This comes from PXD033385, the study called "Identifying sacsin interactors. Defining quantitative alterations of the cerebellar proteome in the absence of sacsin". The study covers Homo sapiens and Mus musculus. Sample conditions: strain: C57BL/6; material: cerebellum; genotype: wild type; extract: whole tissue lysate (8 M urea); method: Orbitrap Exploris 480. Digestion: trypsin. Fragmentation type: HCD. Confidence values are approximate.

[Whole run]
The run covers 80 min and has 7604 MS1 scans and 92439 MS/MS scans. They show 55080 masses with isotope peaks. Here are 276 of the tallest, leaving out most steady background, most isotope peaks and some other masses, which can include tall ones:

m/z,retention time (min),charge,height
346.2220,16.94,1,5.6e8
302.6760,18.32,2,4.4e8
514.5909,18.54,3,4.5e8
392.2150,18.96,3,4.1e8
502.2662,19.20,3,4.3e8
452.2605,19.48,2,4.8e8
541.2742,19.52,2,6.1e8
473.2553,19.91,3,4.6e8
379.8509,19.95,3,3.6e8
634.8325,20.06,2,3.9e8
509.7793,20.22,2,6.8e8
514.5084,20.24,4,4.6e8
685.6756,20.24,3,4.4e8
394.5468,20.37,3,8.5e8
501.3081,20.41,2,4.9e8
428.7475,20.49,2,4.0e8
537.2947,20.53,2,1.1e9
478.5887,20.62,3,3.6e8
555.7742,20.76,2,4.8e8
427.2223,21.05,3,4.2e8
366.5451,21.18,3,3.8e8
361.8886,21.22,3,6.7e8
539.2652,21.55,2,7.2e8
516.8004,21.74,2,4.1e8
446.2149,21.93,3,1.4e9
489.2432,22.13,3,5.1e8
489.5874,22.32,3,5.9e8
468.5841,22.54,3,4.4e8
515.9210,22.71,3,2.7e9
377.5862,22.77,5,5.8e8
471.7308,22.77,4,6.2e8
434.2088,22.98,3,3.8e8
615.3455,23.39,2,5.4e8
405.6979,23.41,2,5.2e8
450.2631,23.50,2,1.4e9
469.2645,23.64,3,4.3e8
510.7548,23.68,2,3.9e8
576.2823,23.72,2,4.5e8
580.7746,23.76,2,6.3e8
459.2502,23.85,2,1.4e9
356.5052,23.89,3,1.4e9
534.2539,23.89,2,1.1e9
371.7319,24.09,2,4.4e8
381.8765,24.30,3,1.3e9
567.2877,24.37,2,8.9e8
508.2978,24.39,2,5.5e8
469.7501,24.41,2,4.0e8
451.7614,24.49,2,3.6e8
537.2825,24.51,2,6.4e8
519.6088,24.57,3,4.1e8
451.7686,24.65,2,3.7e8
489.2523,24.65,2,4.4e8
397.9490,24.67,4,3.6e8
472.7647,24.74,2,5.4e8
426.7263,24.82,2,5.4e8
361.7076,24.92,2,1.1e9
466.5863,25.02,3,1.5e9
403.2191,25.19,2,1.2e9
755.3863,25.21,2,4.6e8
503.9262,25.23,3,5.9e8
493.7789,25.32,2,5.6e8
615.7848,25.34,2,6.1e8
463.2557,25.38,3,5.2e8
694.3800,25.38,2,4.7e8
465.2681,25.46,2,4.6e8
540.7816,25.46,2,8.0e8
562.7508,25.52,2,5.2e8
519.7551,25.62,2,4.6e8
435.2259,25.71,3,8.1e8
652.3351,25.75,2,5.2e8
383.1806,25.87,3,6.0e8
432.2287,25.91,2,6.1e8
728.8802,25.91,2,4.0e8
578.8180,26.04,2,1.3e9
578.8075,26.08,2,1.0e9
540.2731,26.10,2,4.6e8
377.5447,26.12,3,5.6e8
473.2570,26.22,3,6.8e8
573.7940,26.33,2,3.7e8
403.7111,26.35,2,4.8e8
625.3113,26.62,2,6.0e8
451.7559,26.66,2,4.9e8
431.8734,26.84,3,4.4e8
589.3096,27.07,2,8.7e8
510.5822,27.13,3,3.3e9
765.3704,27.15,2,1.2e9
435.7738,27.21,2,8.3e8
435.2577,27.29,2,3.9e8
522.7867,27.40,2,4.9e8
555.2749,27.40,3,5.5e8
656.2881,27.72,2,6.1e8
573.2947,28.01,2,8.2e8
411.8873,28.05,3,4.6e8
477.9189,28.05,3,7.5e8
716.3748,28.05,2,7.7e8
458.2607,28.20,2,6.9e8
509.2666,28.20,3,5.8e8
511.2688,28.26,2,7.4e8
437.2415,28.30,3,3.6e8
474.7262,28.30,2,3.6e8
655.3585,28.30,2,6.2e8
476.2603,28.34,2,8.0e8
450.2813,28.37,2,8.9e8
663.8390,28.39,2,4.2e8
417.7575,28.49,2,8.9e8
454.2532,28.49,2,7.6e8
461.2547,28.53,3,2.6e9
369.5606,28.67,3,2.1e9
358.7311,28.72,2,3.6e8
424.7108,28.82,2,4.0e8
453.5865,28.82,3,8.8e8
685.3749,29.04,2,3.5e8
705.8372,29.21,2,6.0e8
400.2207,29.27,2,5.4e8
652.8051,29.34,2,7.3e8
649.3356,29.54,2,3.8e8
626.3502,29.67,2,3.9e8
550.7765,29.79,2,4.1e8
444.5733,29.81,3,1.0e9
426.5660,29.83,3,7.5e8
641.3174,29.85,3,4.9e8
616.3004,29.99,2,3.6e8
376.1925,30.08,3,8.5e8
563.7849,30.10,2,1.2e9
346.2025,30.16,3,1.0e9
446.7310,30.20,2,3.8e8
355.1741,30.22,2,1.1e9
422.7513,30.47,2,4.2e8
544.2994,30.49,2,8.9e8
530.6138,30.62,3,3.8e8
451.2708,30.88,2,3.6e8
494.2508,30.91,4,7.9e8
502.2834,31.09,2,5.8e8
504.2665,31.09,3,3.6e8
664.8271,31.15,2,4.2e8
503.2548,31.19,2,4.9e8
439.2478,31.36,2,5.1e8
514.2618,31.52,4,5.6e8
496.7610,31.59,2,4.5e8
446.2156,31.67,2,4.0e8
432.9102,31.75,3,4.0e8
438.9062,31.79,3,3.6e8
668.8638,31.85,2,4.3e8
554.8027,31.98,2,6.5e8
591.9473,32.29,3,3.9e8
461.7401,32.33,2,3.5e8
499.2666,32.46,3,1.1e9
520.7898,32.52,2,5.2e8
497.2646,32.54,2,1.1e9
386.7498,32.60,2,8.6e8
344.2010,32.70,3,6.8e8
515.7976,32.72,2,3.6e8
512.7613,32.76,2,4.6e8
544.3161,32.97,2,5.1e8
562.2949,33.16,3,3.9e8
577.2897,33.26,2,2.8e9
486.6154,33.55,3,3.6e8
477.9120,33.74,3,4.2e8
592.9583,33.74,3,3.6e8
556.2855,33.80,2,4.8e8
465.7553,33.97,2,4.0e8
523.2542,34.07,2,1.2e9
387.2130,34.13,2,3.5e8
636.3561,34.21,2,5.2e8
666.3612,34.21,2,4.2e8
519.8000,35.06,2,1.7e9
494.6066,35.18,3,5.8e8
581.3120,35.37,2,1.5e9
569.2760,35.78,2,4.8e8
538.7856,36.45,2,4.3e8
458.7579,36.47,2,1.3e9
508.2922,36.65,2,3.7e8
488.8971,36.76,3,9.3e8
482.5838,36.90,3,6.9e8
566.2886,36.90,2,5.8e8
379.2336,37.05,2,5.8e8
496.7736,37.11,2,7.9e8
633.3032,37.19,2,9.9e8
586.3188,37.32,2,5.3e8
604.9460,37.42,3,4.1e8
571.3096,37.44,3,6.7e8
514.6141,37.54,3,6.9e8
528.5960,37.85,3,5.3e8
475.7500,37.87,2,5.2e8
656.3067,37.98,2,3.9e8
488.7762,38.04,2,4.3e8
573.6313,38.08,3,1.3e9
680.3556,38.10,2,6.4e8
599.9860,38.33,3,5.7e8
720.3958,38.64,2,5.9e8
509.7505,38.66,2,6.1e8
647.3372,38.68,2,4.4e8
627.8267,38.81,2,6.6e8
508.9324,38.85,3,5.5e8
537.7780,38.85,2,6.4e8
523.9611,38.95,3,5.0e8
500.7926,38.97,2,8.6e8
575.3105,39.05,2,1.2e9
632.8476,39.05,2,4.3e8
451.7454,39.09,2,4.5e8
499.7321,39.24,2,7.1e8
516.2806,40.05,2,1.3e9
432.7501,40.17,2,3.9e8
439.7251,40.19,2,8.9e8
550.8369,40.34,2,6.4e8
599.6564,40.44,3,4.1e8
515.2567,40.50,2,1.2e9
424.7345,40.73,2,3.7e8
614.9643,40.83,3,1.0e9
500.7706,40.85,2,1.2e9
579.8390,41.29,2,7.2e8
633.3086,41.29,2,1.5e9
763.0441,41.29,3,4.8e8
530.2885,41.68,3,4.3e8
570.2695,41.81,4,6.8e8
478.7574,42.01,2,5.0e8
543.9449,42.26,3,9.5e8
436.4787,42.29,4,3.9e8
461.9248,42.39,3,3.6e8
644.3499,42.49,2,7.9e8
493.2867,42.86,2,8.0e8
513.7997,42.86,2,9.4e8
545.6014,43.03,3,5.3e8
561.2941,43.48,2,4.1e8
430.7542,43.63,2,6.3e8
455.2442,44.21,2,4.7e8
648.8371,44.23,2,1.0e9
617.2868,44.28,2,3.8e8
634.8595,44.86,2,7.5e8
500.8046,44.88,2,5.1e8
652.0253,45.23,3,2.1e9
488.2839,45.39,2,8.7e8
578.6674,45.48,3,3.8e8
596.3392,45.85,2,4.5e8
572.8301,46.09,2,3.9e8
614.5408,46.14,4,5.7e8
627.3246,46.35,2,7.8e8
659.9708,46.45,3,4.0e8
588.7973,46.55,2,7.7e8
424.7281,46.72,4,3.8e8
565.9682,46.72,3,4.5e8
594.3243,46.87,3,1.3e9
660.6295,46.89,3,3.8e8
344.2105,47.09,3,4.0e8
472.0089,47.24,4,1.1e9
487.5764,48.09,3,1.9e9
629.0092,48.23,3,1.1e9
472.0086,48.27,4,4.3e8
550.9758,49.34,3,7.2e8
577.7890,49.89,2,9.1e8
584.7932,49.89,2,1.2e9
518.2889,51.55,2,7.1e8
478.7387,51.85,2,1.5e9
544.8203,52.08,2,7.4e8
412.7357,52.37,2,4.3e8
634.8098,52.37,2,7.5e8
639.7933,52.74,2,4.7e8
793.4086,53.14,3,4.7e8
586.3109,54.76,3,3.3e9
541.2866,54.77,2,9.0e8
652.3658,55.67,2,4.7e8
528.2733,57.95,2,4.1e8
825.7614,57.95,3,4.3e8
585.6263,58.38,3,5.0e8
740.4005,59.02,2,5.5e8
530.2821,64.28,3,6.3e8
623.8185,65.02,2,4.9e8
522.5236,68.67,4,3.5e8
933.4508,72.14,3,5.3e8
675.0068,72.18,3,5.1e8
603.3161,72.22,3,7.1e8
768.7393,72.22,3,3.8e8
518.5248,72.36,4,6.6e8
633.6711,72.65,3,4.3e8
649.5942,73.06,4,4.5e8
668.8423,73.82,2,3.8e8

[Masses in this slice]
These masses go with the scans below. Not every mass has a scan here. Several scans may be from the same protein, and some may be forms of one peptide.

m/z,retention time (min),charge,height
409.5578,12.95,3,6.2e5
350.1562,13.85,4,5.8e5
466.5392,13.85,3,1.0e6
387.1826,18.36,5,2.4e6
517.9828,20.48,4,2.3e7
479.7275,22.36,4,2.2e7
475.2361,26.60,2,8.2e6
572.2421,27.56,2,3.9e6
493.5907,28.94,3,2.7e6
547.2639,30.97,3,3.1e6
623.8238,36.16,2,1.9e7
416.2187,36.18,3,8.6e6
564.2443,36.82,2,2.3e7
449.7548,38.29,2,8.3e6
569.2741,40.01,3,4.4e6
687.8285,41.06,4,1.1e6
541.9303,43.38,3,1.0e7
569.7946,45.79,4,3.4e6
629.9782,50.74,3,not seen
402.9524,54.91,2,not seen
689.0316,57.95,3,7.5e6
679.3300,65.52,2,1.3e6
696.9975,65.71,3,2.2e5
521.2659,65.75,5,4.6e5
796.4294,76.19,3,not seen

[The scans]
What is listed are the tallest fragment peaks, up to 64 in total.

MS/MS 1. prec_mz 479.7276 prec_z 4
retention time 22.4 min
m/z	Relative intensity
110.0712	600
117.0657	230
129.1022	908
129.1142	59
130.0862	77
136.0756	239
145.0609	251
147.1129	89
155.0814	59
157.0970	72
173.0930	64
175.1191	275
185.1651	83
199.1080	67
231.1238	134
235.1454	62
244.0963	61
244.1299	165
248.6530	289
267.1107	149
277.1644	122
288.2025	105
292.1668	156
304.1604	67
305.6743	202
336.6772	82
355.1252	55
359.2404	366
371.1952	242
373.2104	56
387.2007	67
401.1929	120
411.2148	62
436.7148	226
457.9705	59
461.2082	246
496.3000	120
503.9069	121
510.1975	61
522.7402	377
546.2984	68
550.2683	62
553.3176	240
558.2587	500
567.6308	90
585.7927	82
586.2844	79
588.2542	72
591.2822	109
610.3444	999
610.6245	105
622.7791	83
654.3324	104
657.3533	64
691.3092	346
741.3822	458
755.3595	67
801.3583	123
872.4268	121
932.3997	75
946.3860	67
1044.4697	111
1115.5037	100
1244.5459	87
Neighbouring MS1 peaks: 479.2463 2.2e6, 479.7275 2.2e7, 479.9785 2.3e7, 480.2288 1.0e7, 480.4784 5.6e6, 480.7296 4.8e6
Top hit: SGVYKHEAGDMMGGHAIR
Conf.: 0.99
Peak annotations: 110.0712 (imm. H) | 117.0657 (a2) | 129.1022 (int GV-CO) | 129.1142 (imm. R) | 136.0756 (imm. Y) | 145.0609 (b2) | 157.0970 (int GV) | 175.1191 (y1) | 244.1299 (b3) | 248.6530 (y4 2+) | 267.1107 (int HE) | 277.1644 (y5 2+) | 288.2025 (y2) | 292.1668 (int YK) | 305.6743 (y6 2+) | 336.6772 (b6 2+) | 359.2404 (y3) | 371.1952 (y7 2+) | 436.7148 (b8 2+) | 457.9705 (y17 4+) | 461.2082 (y13 3+) | 496.3000 (y4) | 503.9069 (y14 3+) | 522.7402 (b10 2+) | 553.3176 (y5) | 558.2587 (y11 2+) | 591.2822 (y16 3+) | 610.3444 (y6) | 622.7791 (y12 2+) | 654.3324 (b6-H2O) | 691.3092 (y13 2+) | 741.3822 (y7) | 755.3595 (y14 2+) | 872.4268 (b8) | 1044.4697 (b10) | 1115.5037 (y11) | 1244.5459 (y12)

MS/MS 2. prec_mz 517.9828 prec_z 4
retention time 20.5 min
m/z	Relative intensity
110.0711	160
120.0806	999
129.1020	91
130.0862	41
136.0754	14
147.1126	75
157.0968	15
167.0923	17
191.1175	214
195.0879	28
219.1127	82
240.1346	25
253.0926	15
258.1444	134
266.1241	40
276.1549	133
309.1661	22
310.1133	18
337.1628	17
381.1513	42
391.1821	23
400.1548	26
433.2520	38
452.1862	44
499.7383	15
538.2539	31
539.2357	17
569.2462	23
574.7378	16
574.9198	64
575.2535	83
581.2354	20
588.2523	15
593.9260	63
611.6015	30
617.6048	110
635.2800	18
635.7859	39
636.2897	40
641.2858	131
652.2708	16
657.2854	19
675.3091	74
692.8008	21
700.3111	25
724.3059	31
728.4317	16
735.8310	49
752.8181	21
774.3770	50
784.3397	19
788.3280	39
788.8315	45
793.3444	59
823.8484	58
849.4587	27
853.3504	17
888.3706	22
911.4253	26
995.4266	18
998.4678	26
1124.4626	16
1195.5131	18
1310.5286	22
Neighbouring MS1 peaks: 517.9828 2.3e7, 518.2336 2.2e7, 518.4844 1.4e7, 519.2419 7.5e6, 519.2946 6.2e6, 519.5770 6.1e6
Top hit: FAAGHDAEGSQSHVHFDEK
Conf.: 0.99
Peak annotations: 110.0711 (imm. H) | 120.0806 (imm. F) | 129.1020 (y1-H2O) | 130.0862 (y1-NH3) | 147.1126 (y1) | 167.0923 (int GH-CO) | 191.1175 (a2) | 195.0879 (int GH) | 219.1127 (b2) | 253.0926 (int HD) | 258.1444 (y2-H2O) | 266.1241 (int AGH) | 276.1549 (y2) | 310.1133 (int GHD) | 337.1628 (int AAGH) | 381.1513 (int AGHD) | 391.1821 (y3) | 499.7383 (y8 2+) | 538.2539 (y4) | 574.9198 (y15 3+) | 575.2535 (y15 3+ isotope) | 593.9260 (y16 3+) | 617.6048 (y17 3+) | 641.2858 (y18 3+) | 675.3091 (y5) | 700.3111 (y12 2+) | 735.8310 (y13 2+) | 774.3770 (y6) | 784.3397 (y14-H2O 2+) | 793.3444 (y14 2+) | 888.3706 (b17-H2O 2+) | 998.4678 (y8)

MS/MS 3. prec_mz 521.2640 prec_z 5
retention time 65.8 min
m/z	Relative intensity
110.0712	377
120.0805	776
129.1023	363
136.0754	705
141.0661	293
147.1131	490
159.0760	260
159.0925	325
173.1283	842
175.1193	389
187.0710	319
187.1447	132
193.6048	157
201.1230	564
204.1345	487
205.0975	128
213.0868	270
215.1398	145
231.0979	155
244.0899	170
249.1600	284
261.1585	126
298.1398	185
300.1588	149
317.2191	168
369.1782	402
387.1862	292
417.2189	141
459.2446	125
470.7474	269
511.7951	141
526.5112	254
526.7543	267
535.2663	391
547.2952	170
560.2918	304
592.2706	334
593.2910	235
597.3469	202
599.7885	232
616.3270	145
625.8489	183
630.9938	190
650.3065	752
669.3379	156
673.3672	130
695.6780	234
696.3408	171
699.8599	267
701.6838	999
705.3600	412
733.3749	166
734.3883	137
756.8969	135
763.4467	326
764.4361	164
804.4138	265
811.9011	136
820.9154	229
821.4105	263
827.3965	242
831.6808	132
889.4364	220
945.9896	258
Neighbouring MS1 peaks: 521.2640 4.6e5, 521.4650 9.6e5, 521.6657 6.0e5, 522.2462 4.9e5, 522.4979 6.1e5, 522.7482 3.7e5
Top hit: ADLSIPDLHEIVTEELEERHEK
Conf.: 0.99
Peak annotations: 110.0712 (imm. H) | 129.1023 (y1-H2O) | 147.1131 (y1) | 159.0760 (a2) | 187.0710 (b2) | 300.1588 (b3) | 369.1782 (b4-H2O) | 387.1862 (b4) | 470.7474 (y7 2+) | 526.7543 (y8-NH3 2+) | 535.2663 (y8 2+) | 592.2706 (int PDLHE) | 593.2910 (y14 3+) | 599.7885 (y9 2+) | 630.9938 (y15 3+) | 650.3065 (y10 2+) | 669.3379 (y16 3+) | 699.8599 (y11 2+) | 701.6838 (y17 3+) | 705.3600 (int PDLHEI) | 811.9011 (y13-H2O 2+) | 820.9154 (y13 2+) | 821.4105 (y13 2+ isotope) | 827.3965 (y6) | 889.4364 (y14 2+) | 945.9896 (y15 2+)

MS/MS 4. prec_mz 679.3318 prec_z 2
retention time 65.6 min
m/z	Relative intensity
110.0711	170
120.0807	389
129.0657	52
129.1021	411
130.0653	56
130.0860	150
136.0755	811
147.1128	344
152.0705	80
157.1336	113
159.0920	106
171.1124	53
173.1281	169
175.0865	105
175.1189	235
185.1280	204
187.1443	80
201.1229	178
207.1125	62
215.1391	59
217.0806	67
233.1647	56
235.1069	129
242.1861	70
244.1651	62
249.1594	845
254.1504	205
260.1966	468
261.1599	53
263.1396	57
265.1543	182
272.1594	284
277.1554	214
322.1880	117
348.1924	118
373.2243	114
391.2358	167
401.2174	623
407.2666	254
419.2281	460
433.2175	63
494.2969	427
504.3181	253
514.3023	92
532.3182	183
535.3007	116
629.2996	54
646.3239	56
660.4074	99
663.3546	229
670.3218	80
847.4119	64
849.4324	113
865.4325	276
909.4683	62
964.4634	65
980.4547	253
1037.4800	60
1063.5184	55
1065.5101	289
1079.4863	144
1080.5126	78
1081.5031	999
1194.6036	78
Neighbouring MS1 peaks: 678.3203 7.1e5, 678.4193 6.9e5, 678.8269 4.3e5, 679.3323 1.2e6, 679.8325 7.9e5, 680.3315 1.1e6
Top hit: YITDW[+15.9949]QNVFR
Conf.: 0.90
Peak annotations: 120.0807 (imm. F) | 136.0755 (imm. Y) | 159.0920 (imm. W) | 175.1189 (y1) | 249.1594 (a2) | 277.1554 (b2) | 322.1880 (y2) | 433.2175 (y6 2+) | 535.3007 (y4) | 646.3239 (y5-NH3) | 663.3546 (y5) | 670.3218 (prec-H2O 2+) | 865.4325 (y6) | 980.4547 (y7) | 1081.5031 (y8) | 1194.6036 (y9)

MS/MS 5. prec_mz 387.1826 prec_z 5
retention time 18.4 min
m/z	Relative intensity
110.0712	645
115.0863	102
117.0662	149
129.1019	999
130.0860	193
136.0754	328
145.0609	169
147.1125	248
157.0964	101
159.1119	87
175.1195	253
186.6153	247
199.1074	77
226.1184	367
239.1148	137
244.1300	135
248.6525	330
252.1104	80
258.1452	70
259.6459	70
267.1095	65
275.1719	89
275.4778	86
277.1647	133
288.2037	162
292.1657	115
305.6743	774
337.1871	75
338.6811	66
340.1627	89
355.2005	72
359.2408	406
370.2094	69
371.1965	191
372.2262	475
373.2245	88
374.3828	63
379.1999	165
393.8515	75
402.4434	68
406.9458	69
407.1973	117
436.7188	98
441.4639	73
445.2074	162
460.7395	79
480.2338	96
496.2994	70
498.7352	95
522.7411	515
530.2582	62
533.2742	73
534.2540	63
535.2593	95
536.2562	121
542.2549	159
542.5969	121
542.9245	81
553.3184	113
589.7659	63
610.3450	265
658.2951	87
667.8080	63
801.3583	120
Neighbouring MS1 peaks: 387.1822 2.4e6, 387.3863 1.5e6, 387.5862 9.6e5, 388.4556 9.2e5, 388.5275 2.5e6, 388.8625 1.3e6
Relative to scan 1, this peptide measures about 16.00 Da heavier. Recurring here: scan 1's y3, y4, y4 2+, y5, y5 2+, y6, y6 2+ and y7 2+.
Top hit: SGVYKHEAGDM[+15.9949]MGGHAIR
Conf.: 0.70
Next best: SGVYKHEAGDMM[+15.9949]GGHAIR 0.30
Localization is not certain.
Peak annotations for the leading candidate: 110.0712 (imm. H) | 117.0662 (a2) | 129.1019 (int GV-CO) | 136.0754 (imm. Y) | 145.0609 (b2) | 157.0964 (int GV) | 175.1195 (y1) | 226.1184 (b3-H2O) | 239.1148 (int HE-CO) | 244.1300 (b3) | 248.6525 (y4 2+) | 252.1104 (int GGH) | 267.1095 (int HE) | 277.1647 (y5 2+) | 288.2037 (y2) | 292.1657 (int YK) | 305.6743 (y6 2+) | 359.2408 (y3) | 371.1965 (y7 2+) | 374.3828 (prec-CH4SO 5+) | 379.1999 (a4) | 407.1973 (b4) | 436.7188 (b8 2+) | 496.2994 (y4) | 522.7411 (b10 2+) | 553.3184 (y5) | 610.3450 (y6)

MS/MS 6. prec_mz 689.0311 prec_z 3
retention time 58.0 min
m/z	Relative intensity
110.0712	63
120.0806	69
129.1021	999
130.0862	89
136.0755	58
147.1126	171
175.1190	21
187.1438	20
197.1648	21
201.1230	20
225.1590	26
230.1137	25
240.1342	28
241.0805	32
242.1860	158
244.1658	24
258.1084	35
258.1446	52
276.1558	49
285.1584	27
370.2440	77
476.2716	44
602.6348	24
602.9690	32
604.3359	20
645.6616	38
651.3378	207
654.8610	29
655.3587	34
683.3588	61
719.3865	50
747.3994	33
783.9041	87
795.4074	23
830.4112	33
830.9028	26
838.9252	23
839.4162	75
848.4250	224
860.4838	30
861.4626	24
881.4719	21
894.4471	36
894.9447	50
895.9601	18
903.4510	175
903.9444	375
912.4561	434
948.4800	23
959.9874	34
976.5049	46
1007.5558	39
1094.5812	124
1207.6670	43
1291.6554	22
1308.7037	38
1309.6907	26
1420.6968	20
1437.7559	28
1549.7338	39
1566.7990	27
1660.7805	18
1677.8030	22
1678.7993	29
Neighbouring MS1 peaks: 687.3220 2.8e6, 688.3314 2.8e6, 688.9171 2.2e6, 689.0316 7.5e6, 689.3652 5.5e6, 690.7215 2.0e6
Top hit: LKQEEETLSFIRDSLEK
Conf.: 0.99
Peak annotations: 120.0806 (imm. F) | 129.1021 (y1-H2O) | 130.0862 (y1-NH3) | 147.1126 (y1) | 201.1230 (int LS) | 225.1590 (b2-NH3) | 230.1137 (int QE-CO) | 242.1860 (b2) | 258.1084 (int QE) | 258.1446 (y2-H2O) | 276.1558 (y2) | 370.2440 (b3) | 476.2716 (y4) | 604.3359 (y10 2+) | 651.3378 (b11-NH3 2+) | 654.8610 (y11 2+) | 655.3587 (y11 2+ isotope) | 683.3588 (prec-NH3 3+) | 719.3865 (y12 2+) | 747.3994 (y6) | 783.9041 (y13 2+) | 795.4074 (b13 2+) | 830.4112 (b14-NH3 2+) | 838.9252 (b14 2+) | 839.4162 (y14-H2O 2+) | 848.4250 (y14 2+) | 860.4838 (y7) | 903.4510 (y15-H2O 2+) | 903.9444 (y15-NH3 2+) | 912.4561 (y15 2+) | 959.9874 (b16 2+) | 976.5049 (y16 2+) | 1007.5558 (y8) | 1094.5812 (y9) | 1207.6670 (y10) | 1308.7037 (y11) | 1437.7559 (y12) | 1566.7990 (y13)

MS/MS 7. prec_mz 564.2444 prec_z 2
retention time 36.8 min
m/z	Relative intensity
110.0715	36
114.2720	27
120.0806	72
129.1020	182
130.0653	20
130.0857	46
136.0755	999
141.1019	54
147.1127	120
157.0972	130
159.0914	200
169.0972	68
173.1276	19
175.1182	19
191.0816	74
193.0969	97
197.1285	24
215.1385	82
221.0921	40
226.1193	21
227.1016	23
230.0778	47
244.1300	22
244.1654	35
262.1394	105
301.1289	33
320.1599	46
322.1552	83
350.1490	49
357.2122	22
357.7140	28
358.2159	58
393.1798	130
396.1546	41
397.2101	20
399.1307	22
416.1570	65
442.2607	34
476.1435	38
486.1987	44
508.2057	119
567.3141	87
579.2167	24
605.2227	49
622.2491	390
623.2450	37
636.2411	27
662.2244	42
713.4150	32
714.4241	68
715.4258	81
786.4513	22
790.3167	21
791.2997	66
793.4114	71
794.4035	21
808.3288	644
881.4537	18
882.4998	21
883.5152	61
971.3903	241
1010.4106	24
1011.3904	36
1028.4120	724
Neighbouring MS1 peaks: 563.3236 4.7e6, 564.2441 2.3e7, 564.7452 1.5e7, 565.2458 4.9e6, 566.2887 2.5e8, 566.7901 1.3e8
Top hit: VGYWNDMDK
Conf.: 0.99
Peak annotations: 129.1020 (a2) | 130.0857 (y1-NH3) | 136.0755 (imm. Y) | 147.1127 (y1) | 157.0972 (b2) | 159.0914 (imm. W) | 193.0969 (int GY-CO) | 221.0921 (int GY) | 230.0778 (int ND) | 244.1300 (y2-H2O) | 262.1394 (y2) | 301.1289 (int WN) | 320.1599 (b3) | 322.1552 (int YW-CO) | 350.1490 (int YW) | 393.1798 (y3) | 396.1546 (y6-NH3 2+) | 416.1570 (int WND) | 476.1435 (int NDMD) | 486.1987 (y7 2+) | 508.2057 (y4) | 579.2167 (int YWND) | 605.2227 (y5-NH3) | 622.2491 (y5) | 790.3167 (y6-H2O) | 791.2997 (y6-NH3) | 808.3288 (y6) | 971.3903 (y7) | 1010.4106 (y8-H2O) | 1011.3904 (y8-NH3) | 1028.4120 (y8)

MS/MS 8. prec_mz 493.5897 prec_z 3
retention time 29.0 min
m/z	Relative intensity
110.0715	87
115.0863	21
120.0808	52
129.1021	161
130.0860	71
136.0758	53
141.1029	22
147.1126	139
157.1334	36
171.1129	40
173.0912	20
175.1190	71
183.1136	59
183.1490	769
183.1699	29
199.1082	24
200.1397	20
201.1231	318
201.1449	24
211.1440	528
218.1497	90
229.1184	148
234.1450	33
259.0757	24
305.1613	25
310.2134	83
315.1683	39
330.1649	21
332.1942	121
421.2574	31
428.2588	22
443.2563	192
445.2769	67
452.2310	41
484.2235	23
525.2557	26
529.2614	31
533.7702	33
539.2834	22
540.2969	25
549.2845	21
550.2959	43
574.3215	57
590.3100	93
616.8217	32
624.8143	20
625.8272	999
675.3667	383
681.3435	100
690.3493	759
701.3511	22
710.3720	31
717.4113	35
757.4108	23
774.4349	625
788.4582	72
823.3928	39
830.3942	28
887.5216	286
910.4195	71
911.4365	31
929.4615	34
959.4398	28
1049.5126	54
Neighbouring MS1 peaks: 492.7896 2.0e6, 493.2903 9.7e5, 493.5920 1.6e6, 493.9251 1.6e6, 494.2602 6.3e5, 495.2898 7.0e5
Top hit: VEAIRSGSEEVFR
Conf.: 0.99
Peak annotations: 120.0808 (imm. F) | 175.1190 (y1) | 201.1231 (a2) | 229.1184 (b2) | 305.1613 (y2-NH3) | 421.2574 (y3) | 428.2588 (int AIRS) | 525.2557 (y9-NH3 2+) | 533.7702 (y9 2+) | 550.2959 (y4) | 590.3100 (y10 2+) | 616.8217 (y11-H2O 2+) | 625.8272 (y11 2+) | 681.3435 (y12-H2O 2+) | 690.3493 (y12 2+) | 823.3928 (y7) | 910.4195 (y8) | 929.4615 (b9) | 1049.5126 (y9-NH3)

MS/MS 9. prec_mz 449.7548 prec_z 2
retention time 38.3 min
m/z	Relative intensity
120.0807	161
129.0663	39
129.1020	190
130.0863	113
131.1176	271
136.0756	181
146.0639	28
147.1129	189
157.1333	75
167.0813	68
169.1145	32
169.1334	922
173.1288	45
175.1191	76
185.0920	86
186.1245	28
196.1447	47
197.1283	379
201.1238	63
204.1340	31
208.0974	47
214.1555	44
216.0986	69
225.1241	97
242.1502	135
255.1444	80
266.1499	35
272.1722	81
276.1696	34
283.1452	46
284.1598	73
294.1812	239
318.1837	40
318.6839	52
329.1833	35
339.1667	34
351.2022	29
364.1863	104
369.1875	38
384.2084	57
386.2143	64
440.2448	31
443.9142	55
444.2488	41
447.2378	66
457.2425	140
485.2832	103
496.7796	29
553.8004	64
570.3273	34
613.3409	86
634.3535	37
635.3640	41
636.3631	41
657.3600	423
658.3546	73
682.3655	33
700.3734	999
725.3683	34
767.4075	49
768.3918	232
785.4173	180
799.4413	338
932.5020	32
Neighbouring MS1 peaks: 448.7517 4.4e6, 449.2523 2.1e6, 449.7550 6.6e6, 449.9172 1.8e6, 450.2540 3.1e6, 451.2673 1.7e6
Top hit: LQSLYFK
Conf.: 0.99
Peak annotations: 120.0807 (imm. F) | 129.1020 (y1-H2O) | 130.0863 (y1-NH3) | 136.0756 (imm. Y) | 147.1129 (y1) | 214.1555 (a2) | 225.1241 (b2-NH3) | 242.1502 (b2) | 276.1696 (y2-H2O) | 294.1812 (y2) | 329.1833 (b3) | 364.1863 (int SLY) | 384.2084 (y6-H2O 2+) | 457.2425 (y3) | 570.3273 (y4) | 657.3600 (y5) | 767.4075 (y6-H2O) | 768.3918 (y6-NH3) | 785.4173 (y6)

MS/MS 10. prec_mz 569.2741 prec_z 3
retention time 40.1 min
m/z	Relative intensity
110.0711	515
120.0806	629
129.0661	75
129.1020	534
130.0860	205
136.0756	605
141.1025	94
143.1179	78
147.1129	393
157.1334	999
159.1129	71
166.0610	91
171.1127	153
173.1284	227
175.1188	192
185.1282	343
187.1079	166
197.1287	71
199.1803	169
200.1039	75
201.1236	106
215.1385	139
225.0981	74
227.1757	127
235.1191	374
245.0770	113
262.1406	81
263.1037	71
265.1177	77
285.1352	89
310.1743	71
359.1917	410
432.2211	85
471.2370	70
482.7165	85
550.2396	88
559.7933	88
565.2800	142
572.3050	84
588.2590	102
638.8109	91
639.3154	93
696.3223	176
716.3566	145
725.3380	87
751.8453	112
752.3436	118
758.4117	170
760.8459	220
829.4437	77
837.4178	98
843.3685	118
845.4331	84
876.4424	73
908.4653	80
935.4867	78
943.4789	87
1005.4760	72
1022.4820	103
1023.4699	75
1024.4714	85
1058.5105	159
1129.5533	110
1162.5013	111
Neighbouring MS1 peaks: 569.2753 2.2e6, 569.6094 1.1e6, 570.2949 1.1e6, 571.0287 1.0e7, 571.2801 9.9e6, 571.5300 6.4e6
Top hit: ALEDFADNIKNDPDK as its M+1 isotope
Conf.: 0.99
Peak annotations: 120.0806 (imm. F) | 129.1020 (y1-H2O) | 130.0860 (y1-NH3) | 147.1129 (y1) | 157.1334 (a2) | 185.1282 (b2) | 245.0770 (int ED) | 262.1406 (y2) | 263.1037 (int DF) | 359.1917 (y3) | 565.2800 (y10 2+) | 588.2590 (y5) | 638.8109 (y11 2+) | 639.3154 (y11 2+ isotope) | 696.3223 (y12 2+) | 716.3566 (y6) | 751.8453 (y13-H2O 2+) | 752.3436 (y13-NH3 2+) | 760.8459 (y13 2+) | 829.4437 (y7) | 943.4789 (y8) | 1058.5105 (y9) | 1129.5533 (y10)

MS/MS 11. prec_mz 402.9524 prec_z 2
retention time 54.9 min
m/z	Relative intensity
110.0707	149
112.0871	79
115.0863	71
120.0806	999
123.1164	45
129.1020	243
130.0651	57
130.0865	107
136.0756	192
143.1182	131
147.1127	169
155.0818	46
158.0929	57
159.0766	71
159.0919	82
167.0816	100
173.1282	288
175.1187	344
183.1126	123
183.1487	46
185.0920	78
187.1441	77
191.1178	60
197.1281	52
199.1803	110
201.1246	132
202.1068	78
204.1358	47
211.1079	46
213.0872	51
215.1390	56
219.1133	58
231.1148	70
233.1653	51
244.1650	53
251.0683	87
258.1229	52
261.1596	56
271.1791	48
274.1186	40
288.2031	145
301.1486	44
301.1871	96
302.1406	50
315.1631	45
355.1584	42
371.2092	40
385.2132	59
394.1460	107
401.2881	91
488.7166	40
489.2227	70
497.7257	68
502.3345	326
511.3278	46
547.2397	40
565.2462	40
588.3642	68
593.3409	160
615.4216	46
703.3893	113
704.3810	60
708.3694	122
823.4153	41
Top hit: none found

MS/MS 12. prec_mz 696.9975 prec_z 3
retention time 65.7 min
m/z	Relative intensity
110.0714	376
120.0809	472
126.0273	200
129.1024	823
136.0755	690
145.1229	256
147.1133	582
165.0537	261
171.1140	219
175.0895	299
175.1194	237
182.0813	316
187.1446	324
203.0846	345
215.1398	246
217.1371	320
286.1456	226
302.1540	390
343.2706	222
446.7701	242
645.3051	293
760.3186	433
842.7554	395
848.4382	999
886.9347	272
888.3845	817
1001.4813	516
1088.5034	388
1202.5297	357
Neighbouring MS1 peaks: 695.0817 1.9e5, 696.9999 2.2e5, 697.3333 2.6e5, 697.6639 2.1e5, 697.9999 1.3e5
Top hit: MAVLANGVMNSLQDRYGSY
Conf.: 0.99
Peak annotations: 136.0755 (imm. Y) | 171.1140 (int AV) | 175.0895 (a2) | 182.0813 (y1) | 203.0846 (b2) | 302.1540 (b3) | 645.3051 (y5) | 760.3186 (y6) | 888.3845 (y7) | 1001.4813 (b10) | 1088.5034 (b11) | 1202.5297 (y10)

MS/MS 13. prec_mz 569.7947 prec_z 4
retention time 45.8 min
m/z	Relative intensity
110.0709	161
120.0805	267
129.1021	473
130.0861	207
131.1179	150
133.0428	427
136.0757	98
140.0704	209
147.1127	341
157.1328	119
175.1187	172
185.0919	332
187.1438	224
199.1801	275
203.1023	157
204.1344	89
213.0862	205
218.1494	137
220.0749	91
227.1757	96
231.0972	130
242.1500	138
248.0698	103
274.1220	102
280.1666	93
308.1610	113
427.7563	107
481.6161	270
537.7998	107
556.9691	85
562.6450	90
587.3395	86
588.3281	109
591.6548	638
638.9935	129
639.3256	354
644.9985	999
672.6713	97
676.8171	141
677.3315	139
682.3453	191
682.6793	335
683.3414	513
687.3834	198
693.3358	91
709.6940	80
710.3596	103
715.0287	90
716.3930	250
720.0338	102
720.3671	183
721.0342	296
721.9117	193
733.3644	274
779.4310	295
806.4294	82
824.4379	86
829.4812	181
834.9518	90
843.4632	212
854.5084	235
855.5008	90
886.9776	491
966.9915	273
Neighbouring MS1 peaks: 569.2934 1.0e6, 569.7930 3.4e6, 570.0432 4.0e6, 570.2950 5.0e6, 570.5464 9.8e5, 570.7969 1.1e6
Top hit: ETIC[+57.0215]SQDERISKLEQQLAK
Conf.: 0.99
Peak annotations: 129.1021 (y1-H2O) | 130.0861 (y1-NH3) | 133.0428 (imm. C(cam)) | 147.1127 (y1) | 203.1023 (a2) | 213.0862 (b2-H2O) | 218.1494 (y2) | 231.0972 (b2) | 481.6161 (y12 3+) | 562.6450 (y14 3+) | 591.6548 (y15 3+) | 644.9985 (y16 3+) | 716.3930 (y6) | 721.9117 (y12 2+) | 779.4310 (y13 2+) | 829.4812 (y7) | 834.9518 (y14-NH3 2+) | 843.4632 (y14 2+) | 886.9776 (y15 2+) | 966.9915 (y16 2+)

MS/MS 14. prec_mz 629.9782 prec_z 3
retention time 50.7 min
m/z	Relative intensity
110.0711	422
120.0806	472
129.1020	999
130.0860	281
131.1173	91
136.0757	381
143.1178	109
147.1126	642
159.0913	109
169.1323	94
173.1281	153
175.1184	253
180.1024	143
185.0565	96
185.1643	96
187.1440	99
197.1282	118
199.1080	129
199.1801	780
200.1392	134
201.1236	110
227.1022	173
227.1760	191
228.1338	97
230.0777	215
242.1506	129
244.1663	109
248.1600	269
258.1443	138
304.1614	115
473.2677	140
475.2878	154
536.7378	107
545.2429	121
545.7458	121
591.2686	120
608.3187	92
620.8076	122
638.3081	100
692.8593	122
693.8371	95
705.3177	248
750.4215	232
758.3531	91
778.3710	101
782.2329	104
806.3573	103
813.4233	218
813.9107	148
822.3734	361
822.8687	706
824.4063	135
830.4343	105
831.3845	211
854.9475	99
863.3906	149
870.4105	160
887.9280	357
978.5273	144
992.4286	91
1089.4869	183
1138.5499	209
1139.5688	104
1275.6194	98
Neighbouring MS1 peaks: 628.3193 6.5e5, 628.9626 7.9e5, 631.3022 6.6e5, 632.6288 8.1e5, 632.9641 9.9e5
Top hit: LLQEEHC[+57.0215]DIFQNLTK
Conf.: 0.99
Peak annotations: 110.0711 (imm. H) | 120.0806 (imm. F) | 129.1020 (y1-H2O) | 130.0860 (y1-NH3) | 147.1126 (y1) | 199.1801 (a2) | 200.1392 (int NL-CO) | 227.1760 (b2) | 228.1338 (int NL) | 242.1506 (int LQ) | 248.1600 (y2) | 475.2878 (y4) | 638.3081 (y10 2+) | 750.4215 (y6) | 758.3531 (y12-H2O 2+) | 822.3734 (y13-H2O 2+) | 822.8687 (y13-NH3 2+) | 831.3845 (y13 2+) | 887.9280 (y14 2+) | 978.5273 (y8) | 1138.5499 (y9) | 1275.6194 (y10)

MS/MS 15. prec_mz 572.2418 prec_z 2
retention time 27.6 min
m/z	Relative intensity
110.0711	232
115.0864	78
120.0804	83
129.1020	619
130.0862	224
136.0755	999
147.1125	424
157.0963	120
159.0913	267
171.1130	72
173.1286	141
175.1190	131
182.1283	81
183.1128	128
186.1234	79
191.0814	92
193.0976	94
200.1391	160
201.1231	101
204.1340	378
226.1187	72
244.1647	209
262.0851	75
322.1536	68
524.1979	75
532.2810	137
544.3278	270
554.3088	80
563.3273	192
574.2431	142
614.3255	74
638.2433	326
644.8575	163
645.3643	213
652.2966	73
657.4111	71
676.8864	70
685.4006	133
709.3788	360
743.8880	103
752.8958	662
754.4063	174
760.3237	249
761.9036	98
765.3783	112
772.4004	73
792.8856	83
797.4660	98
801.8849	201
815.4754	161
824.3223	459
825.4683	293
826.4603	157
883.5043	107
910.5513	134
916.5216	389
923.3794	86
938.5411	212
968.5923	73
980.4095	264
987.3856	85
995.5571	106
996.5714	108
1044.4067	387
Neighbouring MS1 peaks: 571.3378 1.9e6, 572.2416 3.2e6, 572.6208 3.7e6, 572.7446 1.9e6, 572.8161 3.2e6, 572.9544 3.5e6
Against scan 7, the neutral mass is about 15.99 Da heavier. The peaks in common include that scan's b2 and y1. Moved by the same mass: scan 7's y4 to 524.1979, y5 to 638.2433, y6 to 824.3223, y7 to 987.3856, y8 to 1044.4067.
Top hit: VGYWNDM[+15.9949]DK
Conf.: 0.99
Peak annotations: 129.1020 (a2) | 130.0862 (y1-NH3) | 136.0755 (imm. Y) | 147.1125 (y1) | 157.0963 (b2) | 159.0913 (imm. W) | 524.1979 (y4) | 574.2431 (y5-CH4SO) | 638.2433 (y5) | 760.3237 (y6-CH4SO) | 824.3223 (y6) | 980.4095 (y8-CH4SO) | 987.3856 (y7) | 1044.4067 (y8)

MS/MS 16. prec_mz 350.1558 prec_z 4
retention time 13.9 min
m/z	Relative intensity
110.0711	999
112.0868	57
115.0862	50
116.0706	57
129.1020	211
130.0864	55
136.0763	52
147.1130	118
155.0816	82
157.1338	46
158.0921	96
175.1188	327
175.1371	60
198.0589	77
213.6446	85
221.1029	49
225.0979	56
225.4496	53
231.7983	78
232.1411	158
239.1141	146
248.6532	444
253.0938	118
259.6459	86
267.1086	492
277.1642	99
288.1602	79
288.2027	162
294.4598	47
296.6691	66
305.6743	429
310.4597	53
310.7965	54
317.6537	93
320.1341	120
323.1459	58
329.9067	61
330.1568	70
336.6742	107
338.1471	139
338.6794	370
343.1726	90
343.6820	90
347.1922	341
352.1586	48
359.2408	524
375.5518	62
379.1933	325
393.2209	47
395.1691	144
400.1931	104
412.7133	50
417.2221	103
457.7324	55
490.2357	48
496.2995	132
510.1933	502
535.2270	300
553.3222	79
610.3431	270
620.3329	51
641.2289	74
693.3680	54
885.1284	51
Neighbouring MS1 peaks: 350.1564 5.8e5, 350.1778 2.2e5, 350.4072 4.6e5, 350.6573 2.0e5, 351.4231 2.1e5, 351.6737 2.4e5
Compared with scan 1, the neutral mass is about 518.29 Da lighter. Shared peaks include that scan's y2, y3, y4, y4 2+, y5, y5 2+, y6 and y6 2+.
Top hit: HEAGDMM[+15.9949]GGHAIR
Conf.: 0.98
Peak annotations: 110.0711 (imm. H) | 112.0868 (imm. R-NH3) | 158.0921 (y1-NH3) | 175.1188 (y1) | 239.1141 (a2) | 248.6532 (y4 2+) | 267.1086 (b2) | 277.1642 (y5 2+) | 288.2027 (y2) | 305.6743 (y6 2+) | 320.1341 (b3-H2O) | 323.1459 (int GGHA) | 338.1471 (b3) | 347.1922 (y7-CH4SO 2+) | 359.2408 (y3) | 379.1933 (y7 2+) | 395.1691 (b4) | 496.2995 (y4) | 510.1933 (b5) | 553.3222 (y5) | 610.3431 (y6) | 641.2289 (b6)

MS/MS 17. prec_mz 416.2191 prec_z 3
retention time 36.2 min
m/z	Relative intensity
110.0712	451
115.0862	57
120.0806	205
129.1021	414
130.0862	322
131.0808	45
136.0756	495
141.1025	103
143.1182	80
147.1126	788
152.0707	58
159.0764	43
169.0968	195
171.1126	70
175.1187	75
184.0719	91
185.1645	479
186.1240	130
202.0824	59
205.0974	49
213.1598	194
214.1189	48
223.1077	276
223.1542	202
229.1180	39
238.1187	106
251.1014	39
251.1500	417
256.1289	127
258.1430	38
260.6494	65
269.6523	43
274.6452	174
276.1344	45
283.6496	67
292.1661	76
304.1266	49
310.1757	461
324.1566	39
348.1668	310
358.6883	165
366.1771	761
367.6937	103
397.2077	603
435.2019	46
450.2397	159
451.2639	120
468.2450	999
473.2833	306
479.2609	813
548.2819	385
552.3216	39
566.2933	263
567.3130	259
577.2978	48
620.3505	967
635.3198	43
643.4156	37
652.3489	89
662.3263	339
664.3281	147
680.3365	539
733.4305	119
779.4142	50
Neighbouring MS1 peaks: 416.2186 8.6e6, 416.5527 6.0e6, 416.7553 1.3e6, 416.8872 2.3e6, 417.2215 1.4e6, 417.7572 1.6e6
Top hit: HLDLSNVASYK
Conf.: 0.99
Peak annotations: 110.0712 (imm. H) | 129.1021 (y1-H2O) | 130.0862 (y1-NH3) | 131.0808 (int AS-CO) | 136.0756 (imm. Y) | 143.1182 (int VA-CO) | 147.1126 (y1) | 159.0764 (int AS) | 171.1126 (int VA) | 184.0719 (int SN-H2O) | 186.1240 (int NV-CO) | 202.0824 (int SN) | 214.1189 (int NV) | 223.1077 (int SY-CO) | 223.1542 (a2) | 229.1180 (int LD) | 251.1014 (int SY) | 251.1500 (b2) | 258.1430 (int VAS) | 274.6452 (b5-H2O 2+) | 283.6496 (b5 2+) | 292.1661 (y2-H2O) | 310.1757 (y2) | 348.1668 (b3-H2O) | 366.1771 (b3) | 397.2077 (y3) | 451.2639 (a4) | 468.2450 (y4) | 479.2609 (b4) | 548.2819 (b5-H2O) | 566.2933 (b5) | 567.3130 (y5) | 662.3263 (b6-H2O) | 664.3281 (y6-NH3) | 680.3365 (b6)

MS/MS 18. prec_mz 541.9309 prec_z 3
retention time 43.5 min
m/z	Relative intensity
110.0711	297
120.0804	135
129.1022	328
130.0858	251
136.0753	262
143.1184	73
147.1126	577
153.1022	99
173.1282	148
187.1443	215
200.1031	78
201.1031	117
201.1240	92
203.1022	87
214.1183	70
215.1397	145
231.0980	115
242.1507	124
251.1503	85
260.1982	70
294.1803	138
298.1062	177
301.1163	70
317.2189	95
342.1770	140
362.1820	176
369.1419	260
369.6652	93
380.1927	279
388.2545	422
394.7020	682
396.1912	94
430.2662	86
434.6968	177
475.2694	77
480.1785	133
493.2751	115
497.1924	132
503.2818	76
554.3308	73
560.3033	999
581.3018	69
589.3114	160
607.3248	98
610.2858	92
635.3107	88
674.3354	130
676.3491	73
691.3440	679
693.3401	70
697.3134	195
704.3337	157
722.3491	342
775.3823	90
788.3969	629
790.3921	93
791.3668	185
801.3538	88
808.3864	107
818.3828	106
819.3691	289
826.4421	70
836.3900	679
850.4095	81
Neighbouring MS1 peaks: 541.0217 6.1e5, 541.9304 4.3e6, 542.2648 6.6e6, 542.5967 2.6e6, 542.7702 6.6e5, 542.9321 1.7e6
Top hit: ELHLNDNPMGDAGLK
Conf.: 0.99
Peak annotations: 110.0711 (imm. H) | 129.1022 (y1-H2O) | 130.0858 (y1-NH3) | 147.1126 (y1) | 215.1397 (a2) | 242.1507 (int AGL) | 251.1503 (int LH) | 260.1982 (y2) | 301.1163 (int GDAG) | 317.2189 (y3) | 362.1820 (b3-H2O) | 380.1927 (b3) | 388.2545 (y4) | 394.7020 (y8 2+) | 475.2694 (b4-H2O) | 493.2751 (b4) | 503.2818 (y5) | 560.3033 (y6) | 589.3114 (b5-H2O) | 607.3248 (b5) | 691.3440 (y7) | 704.3337 (b6-H2O) | 722.3491 (b6) | 788.3969 (y8) | 818.3828 (b7-H2O) | 819.3691 (b7-NH3) | 836.3900 (b7)

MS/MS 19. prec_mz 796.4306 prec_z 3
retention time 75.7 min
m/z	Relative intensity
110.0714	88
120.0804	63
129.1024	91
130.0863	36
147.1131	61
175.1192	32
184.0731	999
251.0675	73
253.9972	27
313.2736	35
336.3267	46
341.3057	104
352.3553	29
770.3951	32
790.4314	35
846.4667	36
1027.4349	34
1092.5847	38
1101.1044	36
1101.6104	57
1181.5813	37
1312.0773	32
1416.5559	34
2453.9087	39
Top hit: no peptide assigned

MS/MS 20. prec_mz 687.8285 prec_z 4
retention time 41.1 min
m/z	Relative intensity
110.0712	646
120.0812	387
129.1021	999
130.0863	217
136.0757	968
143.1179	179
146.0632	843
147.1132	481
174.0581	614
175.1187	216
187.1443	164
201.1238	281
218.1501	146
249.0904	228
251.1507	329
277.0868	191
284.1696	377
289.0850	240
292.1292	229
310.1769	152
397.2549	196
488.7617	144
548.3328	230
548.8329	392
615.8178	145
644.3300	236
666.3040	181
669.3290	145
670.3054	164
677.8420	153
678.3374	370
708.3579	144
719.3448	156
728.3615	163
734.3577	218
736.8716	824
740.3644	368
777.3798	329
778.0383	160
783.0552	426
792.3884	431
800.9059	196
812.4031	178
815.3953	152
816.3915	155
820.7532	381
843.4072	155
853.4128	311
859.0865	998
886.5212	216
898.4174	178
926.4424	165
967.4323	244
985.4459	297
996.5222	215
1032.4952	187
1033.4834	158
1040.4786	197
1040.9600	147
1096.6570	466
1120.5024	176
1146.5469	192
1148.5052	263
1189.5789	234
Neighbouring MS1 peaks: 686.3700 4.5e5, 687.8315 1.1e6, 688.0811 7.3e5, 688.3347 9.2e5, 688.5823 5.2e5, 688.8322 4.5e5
Top hit: [+42.0106]-MDLQRPDSYQGGAGPHFSEHVLHK
Conf.: 0.99
Peak annotations: 110.0712 (imm. H) | 120.0812 (imm. F) | 129.1021 (y1-H2O) | 130.0863 (y1-NH3) | 136.0757 (imm. Y) | 146.0632 (a1) | 147.1132 (y1) | 174.0581 (b1) | 251.1507 (int LH) | 284.1696 (y2) | 289.0850 (b2) | 292.1292 (int YQ) | 397.2549 (y3) | 615.8178 (y10 2+) | 644.3300 (y11 2+) | 708.3579 (y13 2+) | 728.3615 (y14-NH3 2+) | 736.8716 (y14 2+) | 740.3644 (y20 3+) | 783.0552 (y21 3+) | 792.3884 (y15-NH3 2+) | 800.9059 (y15 2+) | 820.7532 (y22 3+) | 859.0865 (y23 3+) | 898.4174 (b7) | 967.4323 (b8-H2O) | 985.4459 (b8) | 996.5222 (y8) | 1120.5024 (a9) | 1148.5052 (b9)

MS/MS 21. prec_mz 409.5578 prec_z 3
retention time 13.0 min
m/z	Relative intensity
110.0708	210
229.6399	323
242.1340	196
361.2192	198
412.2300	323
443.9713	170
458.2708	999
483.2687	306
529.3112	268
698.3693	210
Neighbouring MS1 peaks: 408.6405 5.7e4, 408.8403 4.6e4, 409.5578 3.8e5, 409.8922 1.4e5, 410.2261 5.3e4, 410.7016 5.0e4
Top hit: RSPAASQAPVSR
Conf.: 0.90
Peak annotations: 229.6399 (y4 2+) | 242.1340 (b5 2+) | 361.2192 (y3) | 412.2300 (b4) | 458.2708 (y4) | 483.2687 (b5) | 529.3112 (y5) | 698.3693 (b7)

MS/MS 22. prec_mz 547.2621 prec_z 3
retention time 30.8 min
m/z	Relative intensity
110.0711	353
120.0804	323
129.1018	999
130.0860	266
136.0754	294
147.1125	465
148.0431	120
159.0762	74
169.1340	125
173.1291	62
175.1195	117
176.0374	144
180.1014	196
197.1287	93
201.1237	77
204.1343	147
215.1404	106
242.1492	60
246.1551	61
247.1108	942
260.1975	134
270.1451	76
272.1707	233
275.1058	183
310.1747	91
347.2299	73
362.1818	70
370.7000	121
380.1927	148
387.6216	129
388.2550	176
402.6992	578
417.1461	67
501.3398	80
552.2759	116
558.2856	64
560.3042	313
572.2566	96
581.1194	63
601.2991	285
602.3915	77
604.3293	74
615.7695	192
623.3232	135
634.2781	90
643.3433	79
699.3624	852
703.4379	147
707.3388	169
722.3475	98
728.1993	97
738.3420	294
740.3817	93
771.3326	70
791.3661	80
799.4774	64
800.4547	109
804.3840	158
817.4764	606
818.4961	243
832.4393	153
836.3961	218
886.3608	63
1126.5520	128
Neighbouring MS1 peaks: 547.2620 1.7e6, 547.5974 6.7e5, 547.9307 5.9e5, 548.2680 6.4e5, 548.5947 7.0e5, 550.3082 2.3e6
Compared with scan 18, this peptide measures about 15.99 Da heavier. Shared peaks include that scan's b3, b6, b7, y1, y2, y4 and y6. Moved by the same mass, divided by the ion's charge: that scan's y7 to 707.3388, y8 to 804.3840, y8 2+ to 402.6992.
Top hit: ELHLNDNPM[+15.9949]GDAGLK
Conf.: 0.99
Peak annotations: 110.0711 (imm. H) | 129.1018 (y1-H2O) | 130.0860 (y1-NH3) | 147.1125 (y1) | 215.1404 (a2) | 242.1492 (int AGL) | 260.1975 (y2) | 362.1818 (b3-H2O) | 370.7000 (y8-CH4SO 2+) | 380.1927 (b3) | 388.2550 (y4) | 402.6992 (y8 2+) | 417.1461 (int PM[+15.9949]GD) | 560.3042 (y6) | 643.3433 (y7-CH4SO) | 707.3388 (y7) | 722.3475 (b6) | 804.3840 (y8) | 836.3961 (b7)

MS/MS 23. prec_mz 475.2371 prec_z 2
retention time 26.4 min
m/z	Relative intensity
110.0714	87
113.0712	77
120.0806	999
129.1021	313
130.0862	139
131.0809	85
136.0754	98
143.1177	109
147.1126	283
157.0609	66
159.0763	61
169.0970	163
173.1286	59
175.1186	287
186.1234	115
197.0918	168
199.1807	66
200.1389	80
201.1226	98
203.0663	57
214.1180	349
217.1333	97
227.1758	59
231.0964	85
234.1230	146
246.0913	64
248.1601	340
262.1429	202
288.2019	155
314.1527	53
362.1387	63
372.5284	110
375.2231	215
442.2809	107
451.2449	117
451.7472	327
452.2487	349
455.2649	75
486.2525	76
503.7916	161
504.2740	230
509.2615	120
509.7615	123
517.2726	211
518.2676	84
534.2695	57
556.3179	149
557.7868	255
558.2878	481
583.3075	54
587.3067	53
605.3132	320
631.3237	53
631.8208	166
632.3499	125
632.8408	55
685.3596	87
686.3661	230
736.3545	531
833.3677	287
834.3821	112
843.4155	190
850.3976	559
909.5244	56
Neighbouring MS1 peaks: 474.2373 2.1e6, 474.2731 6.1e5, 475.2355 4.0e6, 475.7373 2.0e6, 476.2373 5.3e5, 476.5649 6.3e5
Top hit: VNMTELDK
Conf.: 0.99
Peak annotations: 129.1021 (y1-H2O) | 130.0862 (y1-NH3) | 147.1126 (y1) | 186.1234 (a2) | 197.0918 (b2-NH3) | 214.1180 (b2) | 262.1429 (y2) | 362.1387 (int MTE) | 375.2231 (y3) | 486.2525 (y4-H2O) | 587.3067 (y5-H2O) | 605.3132 (y5) | 736.3545 (y6) | 833.3677 (y7-NH3) | 850.3976 (y7)

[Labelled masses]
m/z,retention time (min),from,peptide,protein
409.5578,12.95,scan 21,RSPAASQAPVSR,Pde4b
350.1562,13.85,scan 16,HEAGDMM[+15.9949]GGHAIR,Ctsb
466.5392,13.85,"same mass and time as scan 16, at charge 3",HEAGDMM[+15.9949]GGHAIR,Ctsb
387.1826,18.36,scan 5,SGVYKHEAGDM[+15.9949]MGGHAIR (site uncertain),Ctsb
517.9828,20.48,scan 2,FAAGHDAEGSQSHVHFDEK,Adissp
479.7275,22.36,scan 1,SGVYKHEAGDMMGGHAIR,Ctsb
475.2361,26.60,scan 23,VNMTELDK,Daam1
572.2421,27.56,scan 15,VGYWNDM[+15.9949]DK,Gria4
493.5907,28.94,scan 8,VEAIRSGSEEVFR,Daam1
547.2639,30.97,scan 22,ELHLNDNPM[+15.9949]GDAGLK,Rnh1
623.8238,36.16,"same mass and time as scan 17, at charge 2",HLDLSNVASYK,Pacsin2
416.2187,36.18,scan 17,HLDLSNVASYK,Pacsin2
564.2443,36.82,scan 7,VGYWNDMDK,Gria4
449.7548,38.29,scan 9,LQSLYFK,Daam1
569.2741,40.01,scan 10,ALEDFADNIKNDPDK as its M+1 isotope,Exoc7
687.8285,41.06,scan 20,[+42.0106]-MDLQRPDSYQGGAGPHFSEHVLHK,Rab37
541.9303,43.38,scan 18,ELHLNDNPMGDAGLK,Rnh1
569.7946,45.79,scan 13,ETIC[+57.0215]SQDERISKLEQQLAK,Coro1c
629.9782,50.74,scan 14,LLQEEHC[+57.0215]DIFQNLTK,Pde4b
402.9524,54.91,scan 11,unknown,-
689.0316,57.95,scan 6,LKQEEETLSFIRDSLEK,Exoc7
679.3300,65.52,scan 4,YITDW[+15.9949]QNVFR,Pdcd6
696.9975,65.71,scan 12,MAVLANGVMNSLQDRYGSY,Arfgap2
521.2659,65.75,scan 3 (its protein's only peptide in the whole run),ADLSIPDLHEIVTEELEERHEK,Ralgapb (rests on one peptide)
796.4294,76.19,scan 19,unknown,-

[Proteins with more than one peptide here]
- Scans 1, 5 and 16: 2 peptides of Cathepsin B (Ctsb, P10605). These scans cover residues 264-281 of its 339 residues.
- Scans 6 and 10: 2 peptides of Exocyst complex component 7 (Exoc7, O35250). These scans cover residues 18-34 and 424-438 of its 697 residues.
- Scans 8, 9 and 23: 3 peptides of Disheveled-associated activator of morphogenesis 1 (Daam1, Q8BPM0). These scans cover residues 773-779, 793-805 and 886-893 of its 1077 residues.
- Scans 14 and 21: 2 peptides of Phosphodiesterase (Pde4b, B1AWC9). These scans cover residues 196-207 and 486-500 of its 736 residues.